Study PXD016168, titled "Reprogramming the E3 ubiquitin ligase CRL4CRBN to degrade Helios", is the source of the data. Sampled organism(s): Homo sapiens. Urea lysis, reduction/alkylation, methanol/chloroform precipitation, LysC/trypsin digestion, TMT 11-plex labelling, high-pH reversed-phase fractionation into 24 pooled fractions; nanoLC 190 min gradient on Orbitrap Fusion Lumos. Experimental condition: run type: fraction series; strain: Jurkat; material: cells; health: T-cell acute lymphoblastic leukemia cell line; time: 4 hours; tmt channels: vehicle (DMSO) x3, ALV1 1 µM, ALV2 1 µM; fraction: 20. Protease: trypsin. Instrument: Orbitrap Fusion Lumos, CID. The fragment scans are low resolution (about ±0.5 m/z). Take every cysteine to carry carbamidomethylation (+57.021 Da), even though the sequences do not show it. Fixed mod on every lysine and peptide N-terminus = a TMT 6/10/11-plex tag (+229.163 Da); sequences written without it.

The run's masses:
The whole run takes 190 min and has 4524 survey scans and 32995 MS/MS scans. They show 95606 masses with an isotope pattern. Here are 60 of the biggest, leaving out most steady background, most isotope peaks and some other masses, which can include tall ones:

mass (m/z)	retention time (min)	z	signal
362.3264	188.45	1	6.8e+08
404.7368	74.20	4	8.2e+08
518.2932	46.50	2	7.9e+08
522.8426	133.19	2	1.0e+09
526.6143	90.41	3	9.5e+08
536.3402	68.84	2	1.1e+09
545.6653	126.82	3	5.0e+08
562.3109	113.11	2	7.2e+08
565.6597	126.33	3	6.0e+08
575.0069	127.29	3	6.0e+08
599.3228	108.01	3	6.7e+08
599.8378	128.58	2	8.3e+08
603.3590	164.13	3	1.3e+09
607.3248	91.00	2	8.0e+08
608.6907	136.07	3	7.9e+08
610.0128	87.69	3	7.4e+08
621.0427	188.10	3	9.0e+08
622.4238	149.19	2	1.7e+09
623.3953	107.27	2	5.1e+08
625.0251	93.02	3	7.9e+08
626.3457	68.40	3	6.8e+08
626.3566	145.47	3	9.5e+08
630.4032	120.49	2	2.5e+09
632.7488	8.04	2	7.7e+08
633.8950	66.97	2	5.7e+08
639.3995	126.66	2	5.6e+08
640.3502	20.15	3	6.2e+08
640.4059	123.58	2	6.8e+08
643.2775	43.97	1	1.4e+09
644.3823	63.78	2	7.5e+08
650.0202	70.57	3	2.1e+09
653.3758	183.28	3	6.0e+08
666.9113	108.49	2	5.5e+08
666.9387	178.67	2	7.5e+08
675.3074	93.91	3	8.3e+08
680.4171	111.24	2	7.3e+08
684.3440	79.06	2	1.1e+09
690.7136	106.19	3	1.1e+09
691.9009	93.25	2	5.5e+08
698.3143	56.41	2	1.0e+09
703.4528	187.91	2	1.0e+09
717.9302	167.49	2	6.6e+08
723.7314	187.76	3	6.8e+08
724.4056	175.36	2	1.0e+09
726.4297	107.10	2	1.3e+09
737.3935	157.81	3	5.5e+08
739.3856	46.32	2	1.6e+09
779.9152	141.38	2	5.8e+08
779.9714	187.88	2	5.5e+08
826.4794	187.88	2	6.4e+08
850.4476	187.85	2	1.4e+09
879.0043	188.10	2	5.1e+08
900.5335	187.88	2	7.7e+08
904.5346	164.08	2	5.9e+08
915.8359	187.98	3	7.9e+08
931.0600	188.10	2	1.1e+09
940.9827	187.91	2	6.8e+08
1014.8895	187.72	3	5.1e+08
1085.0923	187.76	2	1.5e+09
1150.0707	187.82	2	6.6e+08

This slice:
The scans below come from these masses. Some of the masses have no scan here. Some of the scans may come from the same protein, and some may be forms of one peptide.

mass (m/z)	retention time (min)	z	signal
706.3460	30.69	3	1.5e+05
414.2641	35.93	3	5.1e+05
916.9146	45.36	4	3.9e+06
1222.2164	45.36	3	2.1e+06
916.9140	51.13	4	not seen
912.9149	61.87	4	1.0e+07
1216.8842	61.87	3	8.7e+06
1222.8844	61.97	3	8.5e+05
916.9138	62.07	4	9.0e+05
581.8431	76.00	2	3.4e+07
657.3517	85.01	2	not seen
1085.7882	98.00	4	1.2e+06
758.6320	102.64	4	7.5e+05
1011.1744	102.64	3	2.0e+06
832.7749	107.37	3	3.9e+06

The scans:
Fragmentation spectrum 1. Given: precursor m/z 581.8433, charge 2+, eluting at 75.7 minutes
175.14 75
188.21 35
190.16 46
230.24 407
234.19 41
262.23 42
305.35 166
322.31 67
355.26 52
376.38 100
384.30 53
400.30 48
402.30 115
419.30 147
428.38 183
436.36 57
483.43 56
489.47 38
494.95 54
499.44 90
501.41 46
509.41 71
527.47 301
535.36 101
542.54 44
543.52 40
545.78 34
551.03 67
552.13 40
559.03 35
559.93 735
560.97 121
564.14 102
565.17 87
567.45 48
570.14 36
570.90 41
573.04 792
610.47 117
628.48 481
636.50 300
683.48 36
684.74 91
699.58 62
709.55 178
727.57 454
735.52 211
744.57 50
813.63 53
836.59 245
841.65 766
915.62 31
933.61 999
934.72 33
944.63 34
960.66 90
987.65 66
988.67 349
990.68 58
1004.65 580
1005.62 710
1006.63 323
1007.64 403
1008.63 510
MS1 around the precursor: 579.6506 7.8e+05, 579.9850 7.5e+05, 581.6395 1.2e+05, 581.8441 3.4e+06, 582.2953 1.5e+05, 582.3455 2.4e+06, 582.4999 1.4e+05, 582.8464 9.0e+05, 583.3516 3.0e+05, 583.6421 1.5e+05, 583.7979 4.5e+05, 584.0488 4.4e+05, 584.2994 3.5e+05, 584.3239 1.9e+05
Shortlist:
#1 PTVTVNFR (99%)
From: Eukaryotic translation initiation factor 4 gamma 1 (EIF4G1, Q04637)
Peak annotations:
175.14: y1
305.35: y2-NH3
322.31: y2
400.30: a2
428.38: b2
436.36: y3
499.44: a3
509.41: b3-H2O
527.47: b3
535.36: y4
573.04: prec-H2O++
610.47: b4-H2O
628.48: b4
636.50: y5
699.58: a5
709.55: b5-H2O
727.57: b5
735.52: y6
813.63: a6
836.59: y7
841.65: b6
960.66: a7
988.67: b7

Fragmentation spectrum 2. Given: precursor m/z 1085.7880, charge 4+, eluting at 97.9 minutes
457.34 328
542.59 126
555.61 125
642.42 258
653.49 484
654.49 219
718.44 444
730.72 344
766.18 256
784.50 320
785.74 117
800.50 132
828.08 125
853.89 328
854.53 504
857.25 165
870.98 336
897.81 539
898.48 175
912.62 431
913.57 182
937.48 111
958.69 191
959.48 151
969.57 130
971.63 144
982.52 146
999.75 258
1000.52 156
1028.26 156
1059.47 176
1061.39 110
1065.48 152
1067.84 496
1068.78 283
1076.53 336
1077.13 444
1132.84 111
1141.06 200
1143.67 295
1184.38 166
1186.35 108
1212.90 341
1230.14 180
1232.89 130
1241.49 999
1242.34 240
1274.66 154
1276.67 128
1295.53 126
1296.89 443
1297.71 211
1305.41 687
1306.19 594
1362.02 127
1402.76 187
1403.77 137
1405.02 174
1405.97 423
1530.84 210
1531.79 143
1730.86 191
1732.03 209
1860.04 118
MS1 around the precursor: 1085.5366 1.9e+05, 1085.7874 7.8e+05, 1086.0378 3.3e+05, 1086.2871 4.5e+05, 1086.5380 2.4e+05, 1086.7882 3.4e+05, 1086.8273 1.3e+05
Shortlist:
#1 QVPVMQGTGM[Oxidation]QGASIQGGSQPGGFSPGQNQVTPQDHEK picked at isotope +1 (60%)
#2 QVPVMQGTGM[Oxidation]QGASIQGGSQPGGFSPGQN[Deamidated]QVTPQDHEK (15%)
#3 QVPVMQGTGM[Oxidation]QGASIQGGSQPGGFSPGQNQ[Deamidated]VTPQDHEK (5%)
#4 QVPVMQGTGM[Oxidation]QGASIQGGSQPGGFSPGQ[Deamidated]NQVTPQDHEK (5%)
From: Cleavage stimulation factor subunit 2 (CSTF2, P33240)
Peak annotations for the leading candidate:
457.34: b2
542.59: y7++
642.42: y3
653.49: b4
654.49: b4 iso1
784.50: b5
828.08: y22+++
853.89: y13++
897.81: y14++
912.62: b6
913.57: b6 iso1
937.48: y25+++
958.69: b17++
969.57: b7
982.52: y6
999.75: y16++
1028.26: y17++
1076.53: y18++
1141.06: y19++
1184.38: y20++
1212.90: y21++
1241.49: y22++
1274.66: b10
1305.41: y23++
1362.02: y24++
1402.76: b11
1403.77: b11 iso1
1530.84: b13
1531.79: b13 iso1
1730.86: b15
1732.03: b15 iso1

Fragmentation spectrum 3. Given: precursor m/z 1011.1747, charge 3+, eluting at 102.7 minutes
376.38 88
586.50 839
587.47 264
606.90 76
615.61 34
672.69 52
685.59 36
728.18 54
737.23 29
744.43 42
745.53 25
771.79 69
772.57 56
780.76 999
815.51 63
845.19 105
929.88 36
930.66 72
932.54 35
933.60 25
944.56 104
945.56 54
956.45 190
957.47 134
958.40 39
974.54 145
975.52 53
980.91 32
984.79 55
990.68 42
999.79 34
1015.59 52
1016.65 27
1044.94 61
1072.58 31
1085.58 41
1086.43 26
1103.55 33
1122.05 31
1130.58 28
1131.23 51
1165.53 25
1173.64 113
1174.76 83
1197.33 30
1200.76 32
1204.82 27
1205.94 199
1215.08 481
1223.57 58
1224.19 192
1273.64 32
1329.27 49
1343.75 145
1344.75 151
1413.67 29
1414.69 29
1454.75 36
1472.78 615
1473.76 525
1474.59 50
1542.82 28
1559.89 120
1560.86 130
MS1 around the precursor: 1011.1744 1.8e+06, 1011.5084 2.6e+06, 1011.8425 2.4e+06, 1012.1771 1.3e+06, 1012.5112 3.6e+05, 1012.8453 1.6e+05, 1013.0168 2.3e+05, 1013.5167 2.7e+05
Shortlist:
#1 DAAQEAEAGTGLEPGSNSGQCSVPLK (99%)
From: Aprataxin (APTX, Q7Z2E3)
Peak annotations:
376.38: y1
586.50: y3
587.47: y3 iso1
685.59: y4
744.43: b5
745.53: b5 iso1
780.76: y13++
815.51: b6
845.19: y14++
932.54: y6
933.60: y6 iso1
944.56: b7
945.56: b7 iso1
1015.59: b8
1016.65: b8 iso1
1072.58: b9
1130.58: b21++
1173.64: b10
1174.76: b10 iso1
1204.82: y9
1223.57: b23++
1343.75: b12
1454.75: b13-H2O
1472.78: b13
1473.76: b13 iso1
1542.82: y13-NH3
1559.89: y13
1560.86: y13 iso1

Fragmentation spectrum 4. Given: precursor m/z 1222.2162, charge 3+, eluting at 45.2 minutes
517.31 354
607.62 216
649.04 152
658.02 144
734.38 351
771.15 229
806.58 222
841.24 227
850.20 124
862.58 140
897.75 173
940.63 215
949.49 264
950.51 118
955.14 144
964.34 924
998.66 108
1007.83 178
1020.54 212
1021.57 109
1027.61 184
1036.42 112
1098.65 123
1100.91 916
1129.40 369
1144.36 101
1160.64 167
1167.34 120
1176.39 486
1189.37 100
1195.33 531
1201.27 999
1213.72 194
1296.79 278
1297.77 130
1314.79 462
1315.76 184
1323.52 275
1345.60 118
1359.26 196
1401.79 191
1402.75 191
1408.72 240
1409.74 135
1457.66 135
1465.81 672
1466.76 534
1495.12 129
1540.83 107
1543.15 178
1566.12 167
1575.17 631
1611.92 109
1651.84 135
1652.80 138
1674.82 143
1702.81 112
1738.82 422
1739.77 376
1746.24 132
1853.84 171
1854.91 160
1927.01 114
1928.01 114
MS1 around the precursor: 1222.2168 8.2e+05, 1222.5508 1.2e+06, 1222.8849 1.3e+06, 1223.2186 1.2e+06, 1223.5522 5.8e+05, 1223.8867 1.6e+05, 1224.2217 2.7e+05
Shortlist:
#1 LQGTSSHSADTPEASLDSGEGPSGM[Oxidation]ASQGCPSASR (99%)
From: Death domain-associated protein 6 (DAXX, Q9UER7)
Peak annotations:
517.31: y5
607.62: b10++
658.02: b11++
734.38: y7
771.15: b13++
806.58: b14++
850.20: b15++
862.58: y8
940.63: b7
949.49: y9
950.51: y9 iso1
955.14: b17-H2O++ or y29+++
964.34: b17++
998.66: b18-H2O++
1007.83: b18++
1020.54: y10
1021.57: y10 iso1
1027.61: b8 or y21++
1036.42: b19++
1098.65: b9
1100.91: b20++
1129.40: b21++
1176.39: y24++
1213.72: b10
1296.79: b11-H2O
1314.79: b11
1315.76: b11 iso1
1323.52: b25++
1408.72: y14
1409.74: y14 iso1
1465.81: y15
1466.76: y15 iso1
1495.12: b29++
1540.83: b13
1575.17: b30++
1611.92: b14
1651.84: y17
1652.80: y17 iso1
1738.82: y18
1739.77: y18 iso1
1746.24: b34++
1853.84: y19
1854.91: y19 iso1
1927.01: b17
1928.01: b17 iso1

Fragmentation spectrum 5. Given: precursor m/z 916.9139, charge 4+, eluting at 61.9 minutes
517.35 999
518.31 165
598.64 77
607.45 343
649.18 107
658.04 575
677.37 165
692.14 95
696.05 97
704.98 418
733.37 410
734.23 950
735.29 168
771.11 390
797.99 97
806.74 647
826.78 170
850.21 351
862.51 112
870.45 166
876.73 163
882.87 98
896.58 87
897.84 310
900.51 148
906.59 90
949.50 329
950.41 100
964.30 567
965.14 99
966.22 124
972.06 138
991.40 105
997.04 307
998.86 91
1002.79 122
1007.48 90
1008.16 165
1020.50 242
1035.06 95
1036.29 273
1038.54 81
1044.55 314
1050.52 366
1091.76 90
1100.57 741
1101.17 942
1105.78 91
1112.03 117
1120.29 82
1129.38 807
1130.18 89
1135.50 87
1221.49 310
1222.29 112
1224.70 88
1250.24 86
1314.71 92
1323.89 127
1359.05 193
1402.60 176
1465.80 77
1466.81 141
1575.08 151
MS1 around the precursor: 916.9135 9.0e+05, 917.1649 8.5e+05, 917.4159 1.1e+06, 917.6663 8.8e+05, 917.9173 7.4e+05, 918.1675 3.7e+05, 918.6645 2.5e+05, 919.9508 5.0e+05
Same neutral mass as scan 4, in a different charge state, but 17 min later. Shared peaks include that scan's b21++, b30++, y5, y7, y8, y9, y10 and y15.
Shortlist:
#1 LQGTSSHSADTPEASLDSGEGPSGM[Oxidation]ASQGCPSASR (99%)
From: Death domain-associated protein 6 (DAXX, Q9UER7)
Peak annotations:
517.35: y5
518.31: y5 iso1
598.64: b10-H2O++
607.45: b10++
658.04: b11++
677.37: y6
704.98: y14++
733.37: y15++
734.23: y7
735.29: y7 iso1
771.11: b13++
806.74: b14++
826.78: y17++
850.21: b15++
862.51: y8
906.59: b16++
949.50: y9
950.41: y9 iso1
964.30: b17++
1007.48: b18++
1020.50: y10
1036.29: b19++
1091.76: b20-H2O++
1100.57: b20++
1120.29: b21-H2O++
1129.38: b21++
1221.49: b23++
1224.70: y12
1314.71: b11
1359.05: b26++
1402.60: b27++
1465.80: y15
1575.08: b30++

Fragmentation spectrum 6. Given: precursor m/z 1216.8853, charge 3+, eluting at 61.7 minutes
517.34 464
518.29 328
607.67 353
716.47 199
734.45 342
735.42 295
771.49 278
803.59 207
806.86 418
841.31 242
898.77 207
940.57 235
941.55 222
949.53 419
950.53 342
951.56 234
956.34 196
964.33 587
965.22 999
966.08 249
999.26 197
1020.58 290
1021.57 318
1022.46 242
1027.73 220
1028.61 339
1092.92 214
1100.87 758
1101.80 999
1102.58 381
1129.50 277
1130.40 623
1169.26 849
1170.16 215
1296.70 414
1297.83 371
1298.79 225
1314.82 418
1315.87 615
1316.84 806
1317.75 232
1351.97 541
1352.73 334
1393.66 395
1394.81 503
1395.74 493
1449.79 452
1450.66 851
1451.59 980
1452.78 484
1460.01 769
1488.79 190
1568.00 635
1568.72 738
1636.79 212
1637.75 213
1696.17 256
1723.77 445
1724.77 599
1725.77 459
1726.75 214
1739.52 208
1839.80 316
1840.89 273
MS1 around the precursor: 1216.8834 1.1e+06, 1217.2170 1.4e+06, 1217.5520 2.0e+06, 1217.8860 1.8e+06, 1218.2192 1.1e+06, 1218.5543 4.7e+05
Against scan 5, the neutral mass is about 15.99 Da lighter. Shared peaks include scan 5's b14++, b17++, b20++, b21++, y5, y7, y9 and y10. Shifted by that mass: scan 5's y15 to 1449.79.
Shortlist:
#1 LQGTSSHSADTPEASLDSGEGPSGMASQGCPSASR (90%)
From: Death domain-associated protein 6 (DAXX, Q9UER7)
Peak annotations:
517.34: y5
607.67: b10++
716.47: b5 or y7-H2O
734.45: y7
803.59: b6
806.86: b14++
940.57: b7
949.53: y9
964.33: b17++
1020.58: y10
1027.73: b8
1100.87: b20++
1129.50: b21++
1314.82: b11
1449.79: y15

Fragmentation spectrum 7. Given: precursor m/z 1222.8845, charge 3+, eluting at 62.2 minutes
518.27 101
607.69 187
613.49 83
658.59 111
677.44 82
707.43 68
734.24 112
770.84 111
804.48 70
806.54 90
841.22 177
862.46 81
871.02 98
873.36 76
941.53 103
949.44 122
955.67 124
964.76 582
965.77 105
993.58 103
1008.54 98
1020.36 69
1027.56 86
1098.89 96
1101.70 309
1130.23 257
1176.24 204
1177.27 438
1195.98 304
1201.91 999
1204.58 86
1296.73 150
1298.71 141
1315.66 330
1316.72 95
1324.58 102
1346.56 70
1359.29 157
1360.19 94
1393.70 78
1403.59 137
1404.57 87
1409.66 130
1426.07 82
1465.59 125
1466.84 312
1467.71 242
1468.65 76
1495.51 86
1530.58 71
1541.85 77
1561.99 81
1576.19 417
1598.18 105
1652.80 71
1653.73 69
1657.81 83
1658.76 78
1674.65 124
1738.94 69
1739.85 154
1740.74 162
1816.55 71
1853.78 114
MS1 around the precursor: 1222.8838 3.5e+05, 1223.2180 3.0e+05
Shortlist:
#1 LQGTSSHSADTPEASLDSGEGPSGM[Oxidation]ASQGCPSASR picked at isotope +2 (65%)
#2 LQ[Deamidated]GTSSHSADTPEASLDSGEGPSGM[Oxidation]ASQGCPSASR picked at isotope +1 (25%)
From: Death domain-associated protein 6 (DAXX, Q9UER7)
Peak annotations for the leading candidate:
607.69: b10++
677.44: y6
734.24: y7
770.84: b13++
806.54: b14++
862.46: y8
949.44: y9
1020.36: y10
1027.56: b8 or y21++
1176.24: y24++
1177.27: b22++
1296.73: b11-H2O
1465.59: y15
1652.80: y34-H2O++
1657.81: b32-H2O++
1738.94: y18
1853.78: y19

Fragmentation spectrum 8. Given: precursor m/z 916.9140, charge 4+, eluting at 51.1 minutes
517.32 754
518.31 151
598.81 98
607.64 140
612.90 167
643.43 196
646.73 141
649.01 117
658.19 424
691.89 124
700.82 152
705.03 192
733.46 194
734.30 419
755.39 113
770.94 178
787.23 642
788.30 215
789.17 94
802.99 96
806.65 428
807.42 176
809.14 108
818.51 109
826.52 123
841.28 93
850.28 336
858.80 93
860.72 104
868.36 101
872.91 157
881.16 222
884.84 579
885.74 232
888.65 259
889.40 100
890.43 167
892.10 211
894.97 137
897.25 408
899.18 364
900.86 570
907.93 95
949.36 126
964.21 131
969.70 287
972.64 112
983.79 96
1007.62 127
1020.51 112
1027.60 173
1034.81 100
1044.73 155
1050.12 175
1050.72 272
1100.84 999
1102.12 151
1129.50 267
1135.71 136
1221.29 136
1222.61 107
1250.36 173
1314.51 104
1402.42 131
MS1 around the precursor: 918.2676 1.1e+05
The same neutral mass as scan 4, at another charge, but 6 min later. Shared peaks include that scan's b15++, b17++, b18++, b20++, y5, y7, y9 and y10.
Shortlist:
#1 LQGTSSHSADTPEASLDSGEGPSGM[Oxidation]ASQGCPSASR (99%)
From: Death domain-associated protein 6 (DAXX, Q9UER7)
Peak annotations:
517.32: y5
518.31: y5 iso1
612.90: y12++
658.19: b11++
705.03: y14++
733.46: y15++
734.30: y7
770.94: b13++
806.65: b14++
826.52: y17++
850.28: b15++
949.36: y9
964.21: b17++
983.79: y20++ or y30+++
1007.62: b18++
1020.51: y10
1027.60: b8 or y21++
1100.84: b20++
1221.29: b23++
1402.42: b27++

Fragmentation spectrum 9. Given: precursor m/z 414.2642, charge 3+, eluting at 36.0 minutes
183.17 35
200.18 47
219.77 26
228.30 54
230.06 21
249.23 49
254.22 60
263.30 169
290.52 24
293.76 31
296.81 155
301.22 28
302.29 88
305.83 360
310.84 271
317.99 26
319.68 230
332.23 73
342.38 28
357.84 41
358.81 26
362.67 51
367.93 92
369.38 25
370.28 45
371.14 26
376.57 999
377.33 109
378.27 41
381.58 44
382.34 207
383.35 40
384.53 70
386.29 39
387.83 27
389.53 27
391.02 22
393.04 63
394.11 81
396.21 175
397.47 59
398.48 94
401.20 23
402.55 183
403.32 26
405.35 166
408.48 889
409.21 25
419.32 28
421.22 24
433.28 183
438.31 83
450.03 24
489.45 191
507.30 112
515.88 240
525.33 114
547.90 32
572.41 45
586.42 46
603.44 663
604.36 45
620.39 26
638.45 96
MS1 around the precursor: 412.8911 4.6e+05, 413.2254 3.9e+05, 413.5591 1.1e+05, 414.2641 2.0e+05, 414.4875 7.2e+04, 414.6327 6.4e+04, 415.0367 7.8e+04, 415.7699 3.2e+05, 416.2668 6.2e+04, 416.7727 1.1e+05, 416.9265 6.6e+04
Shortlist:
#1 AHSINLK (99%)
From: Guanine nucleotide exchange factor VAV3 (VAV3, Q9UKW4)
Peak annotations:
263.30: b3++
301.22: b1
302.29: y3++
310.84: b4-H2O++
319.68: b4++
367.93: b5-H2O++
376.57: b5++ or y1
402.55: y5++
408.48: prec-H2O+++
433.28: b6++
438.31: b2
489.45: y2
507.30: b3-H2O
525.33: b3
603.44: y3
604.36: y3 iso1
638.45: b4

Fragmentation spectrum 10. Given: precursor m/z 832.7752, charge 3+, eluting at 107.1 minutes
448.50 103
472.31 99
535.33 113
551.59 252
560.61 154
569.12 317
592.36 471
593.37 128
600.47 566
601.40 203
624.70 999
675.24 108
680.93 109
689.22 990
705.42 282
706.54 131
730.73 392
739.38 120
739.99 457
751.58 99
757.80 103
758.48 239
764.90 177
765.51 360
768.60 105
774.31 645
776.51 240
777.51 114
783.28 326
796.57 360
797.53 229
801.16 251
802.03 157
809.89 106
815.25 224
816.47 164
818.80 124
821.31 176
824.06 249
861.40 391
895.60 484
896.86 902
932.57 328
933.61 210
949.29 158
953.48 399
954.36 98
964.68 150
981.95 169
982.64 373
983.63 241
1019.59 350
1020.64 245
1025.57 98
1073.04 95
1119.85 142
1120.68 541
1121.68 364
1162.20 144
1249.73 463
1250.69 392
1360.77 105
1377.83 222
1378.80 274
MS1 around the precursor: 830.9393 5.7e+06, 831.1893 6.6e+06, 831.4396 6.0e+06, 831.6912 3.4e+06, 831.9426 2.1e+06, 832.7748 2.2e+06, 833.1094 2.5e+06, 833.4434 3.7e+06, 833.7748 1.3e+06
Shortlist:
#1 ELQPVVSHQETSVGALGSLCR (99%)
From: Protein PIMREG (PIMREG, Q9BSJ6)
Peak annotations:
472.31: b2
535.33: y4
592.36: y5
593.37: y5 iso1
600.47: b3
601.40: b3 iso1
689.22: b10++ or y13++
705.42: y6
706.54: y6 iso1
739.38: b11++
757.80: y14++
776.51: y7
777.51: y7 iso1
783.28: b12++
796.57: b5
797.53: b5 iso1
861.40: b14++
895.60: b6
896.86: b15++
932.57: y9
933.61: y9 iso1
949.29: y18++
953.48: b16++
964.68: b7-H2O
982.64: b7
983.63: b7 iso1
1019.59: y10
1020.64: y10 iso1
1119.85: b8
1120.68: y11
1121.68: y11 iso1
1249.73: y12
1250.69: y12 iso1
1360.77: y13-NH3
1377.83: y13

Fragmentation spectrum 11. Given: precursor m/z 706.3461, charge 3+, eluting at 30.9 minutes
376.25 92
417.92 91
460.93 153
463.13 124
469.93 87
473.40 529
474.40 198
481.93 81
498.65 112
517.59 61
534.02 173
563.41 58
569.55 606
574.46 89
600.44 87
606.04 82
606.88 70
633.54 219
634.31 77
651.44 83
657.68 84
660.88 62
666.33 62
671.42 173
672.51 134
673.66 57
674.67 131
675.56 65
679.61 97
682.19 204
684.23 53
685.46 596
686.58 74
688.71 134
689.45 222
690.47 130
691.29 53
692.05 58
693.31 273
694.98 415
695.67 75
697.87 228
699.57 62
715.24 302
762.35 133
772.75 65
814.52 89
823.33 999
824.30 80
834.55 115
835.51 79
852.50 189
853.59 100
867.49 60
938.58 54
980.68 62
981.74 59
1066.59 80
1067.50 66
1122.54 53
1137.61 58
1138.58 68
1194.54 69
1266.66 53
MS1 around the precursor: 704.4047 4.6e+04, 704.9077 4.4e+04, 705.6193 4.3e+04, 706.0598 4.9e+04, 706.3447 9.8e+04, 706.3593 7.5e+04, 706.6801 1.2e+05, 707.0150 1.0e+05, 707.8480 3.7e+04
Shortlist:
#1 TDSCSSAQAQYDTPK (99%)
From: Discoidin, CUB and LCCL domain-containing protein 2 (DCBLD2, Q96PD2)
Peak annotations:
376.25: y1
460.93: b7-H2O++
469.93: b7++
473.40: y2
474.40: y2 iso1
534.02: b8++
569.55: b9++
574.46: y3
633.54: b10++
671.42: y4-H2O
689.45: y4
690.47: y4 iso1
693.31: b4
715.24: b11++
762.35: b5-H2O
823.33: b13++
834.55: y5-H2O
852.50: y5
853.59: y5 iso1
867.49: b6
938.58: b7
980.68: y6
1066.59: b8
1067.50: b8 iso1
1137.61: b9

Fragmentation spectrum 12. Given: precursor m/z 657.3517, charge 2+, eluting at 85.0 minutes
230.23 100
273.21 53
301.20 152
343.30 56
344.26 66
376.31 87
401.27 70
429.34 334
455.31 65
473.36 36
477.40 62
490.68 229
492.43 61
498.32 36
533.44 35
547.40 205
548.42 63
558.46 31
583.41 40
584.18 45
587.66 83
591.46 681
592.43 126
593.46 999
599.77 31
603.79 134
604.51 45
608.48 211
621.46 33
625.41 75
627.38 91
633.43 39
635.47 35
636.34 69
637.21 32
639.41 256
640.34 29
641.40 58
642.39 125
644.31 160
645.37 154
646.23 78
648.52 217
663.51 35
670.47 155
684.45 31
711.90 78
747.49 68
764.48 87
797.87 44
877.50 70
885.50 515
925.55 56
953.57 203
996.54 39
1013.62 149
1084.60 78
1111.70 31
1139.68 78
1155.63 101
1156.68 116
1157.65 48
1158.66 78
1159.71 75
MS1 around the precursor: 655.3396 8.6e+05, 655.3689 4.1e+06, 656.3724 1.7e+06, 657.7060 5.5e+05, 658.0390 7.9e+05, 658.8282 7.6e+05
Shortlist:
#1 AQPGSPWWR (99%)
From: Zinc finger CCCH domain-containing protein 3 (ZC3H3, Q8IXZ2)
Peak annotations:
273.21: a1
301.20: b1
343.30: y2-H2O
344.26: y2-NH3
401.27: a2
429.34: b2
547.40: y3
548.42: y3 iso1
583.41: b4
627.38: y4-NH3
642.39: a5
644.31: y4
648.52: prec-H2O++
670.47: b5
885.50: y7
925.55: a7
953.57: b7
996.54: y8-NH3
1013.62: y8
1111.70: a8
1139.68: b8

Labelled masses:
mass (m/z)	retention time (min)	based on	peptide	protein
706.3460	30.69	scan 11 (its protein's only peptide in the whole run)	TDSCSSAQAQYDTPK	DCBLD2 (rests on one peptide)
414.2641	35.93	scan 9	AHSINLK	VAV3
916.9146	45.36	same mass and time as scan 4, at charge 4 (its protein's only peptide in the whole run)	LQGTSSHSADTPEASLDSGEGPSGM[Oxidation]ASQGCPSASR	DAXX (rests on one peptide)
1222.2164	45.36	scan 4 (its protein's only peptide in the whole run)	LQGTSSHSADTPEASLDSGEGPSGM[Oxidation]ASQGCPSASR	DAXX (rests on one peptide)
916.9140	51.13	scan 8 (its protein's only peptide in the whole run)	LQGTSSHSADTPEASLDSGEGPSGM[Oxidation]ASQGCPSASR	DAXX (rests on one peptide)
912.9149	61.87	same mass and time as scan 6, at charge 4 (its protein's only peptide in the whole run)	LQGTSSHSADTPEASLDSGEGPSGMASQGCPSASR	DAXX (rests on one peptide)
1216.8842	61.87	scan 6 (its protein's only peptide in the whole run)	LQGTSSHSADTPEASLDSGEGPSGMASQGCPSASR	DAXX (rests on one peptide)
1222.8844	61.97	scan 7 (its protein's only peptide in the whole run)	LQGTSSHSADTPEASLDSGEGPSGM[Oxidation]ASQGCPSASR picked at isotope +2 (uncertain)	DAXX (rests on one peptide)
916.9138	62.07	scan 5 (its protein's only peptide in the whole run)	LQGTSSHSADTPEASLDSGEGPSGM[Oxidation]ASQGCPSASR	DAXX (rests on one peptide)
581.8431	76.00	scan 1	PTVTVNFR	EIF4G1
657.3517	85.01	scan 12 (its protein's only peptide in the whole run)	AQPGSPWWR	ZC3H3 (rests on one peptide)
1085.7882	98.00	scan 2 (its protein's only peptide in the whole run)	QVPVMQGTGM[Oxidation]QGASIQGGSQPGGFSPGQNQVTPQDHEK picked at isotope +1 (modification uncertain)	CSTF2 (rests on one peptide)
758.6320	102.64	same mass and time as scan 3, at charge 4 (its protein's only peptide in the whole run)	DAAQEAEAGTGLEPGSNSGQCSVPLK	APTX (rests on one peptide)
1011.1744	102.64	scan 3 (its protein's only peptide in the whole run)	DAAQEAEAGTGLEPGSNSGQCSVPLK	APTX (rests on one peptide)
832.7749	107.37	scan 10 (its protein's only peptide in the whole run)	ELQPVVSHQETSVGALGSLCR	PIMREG (rests on one peptide)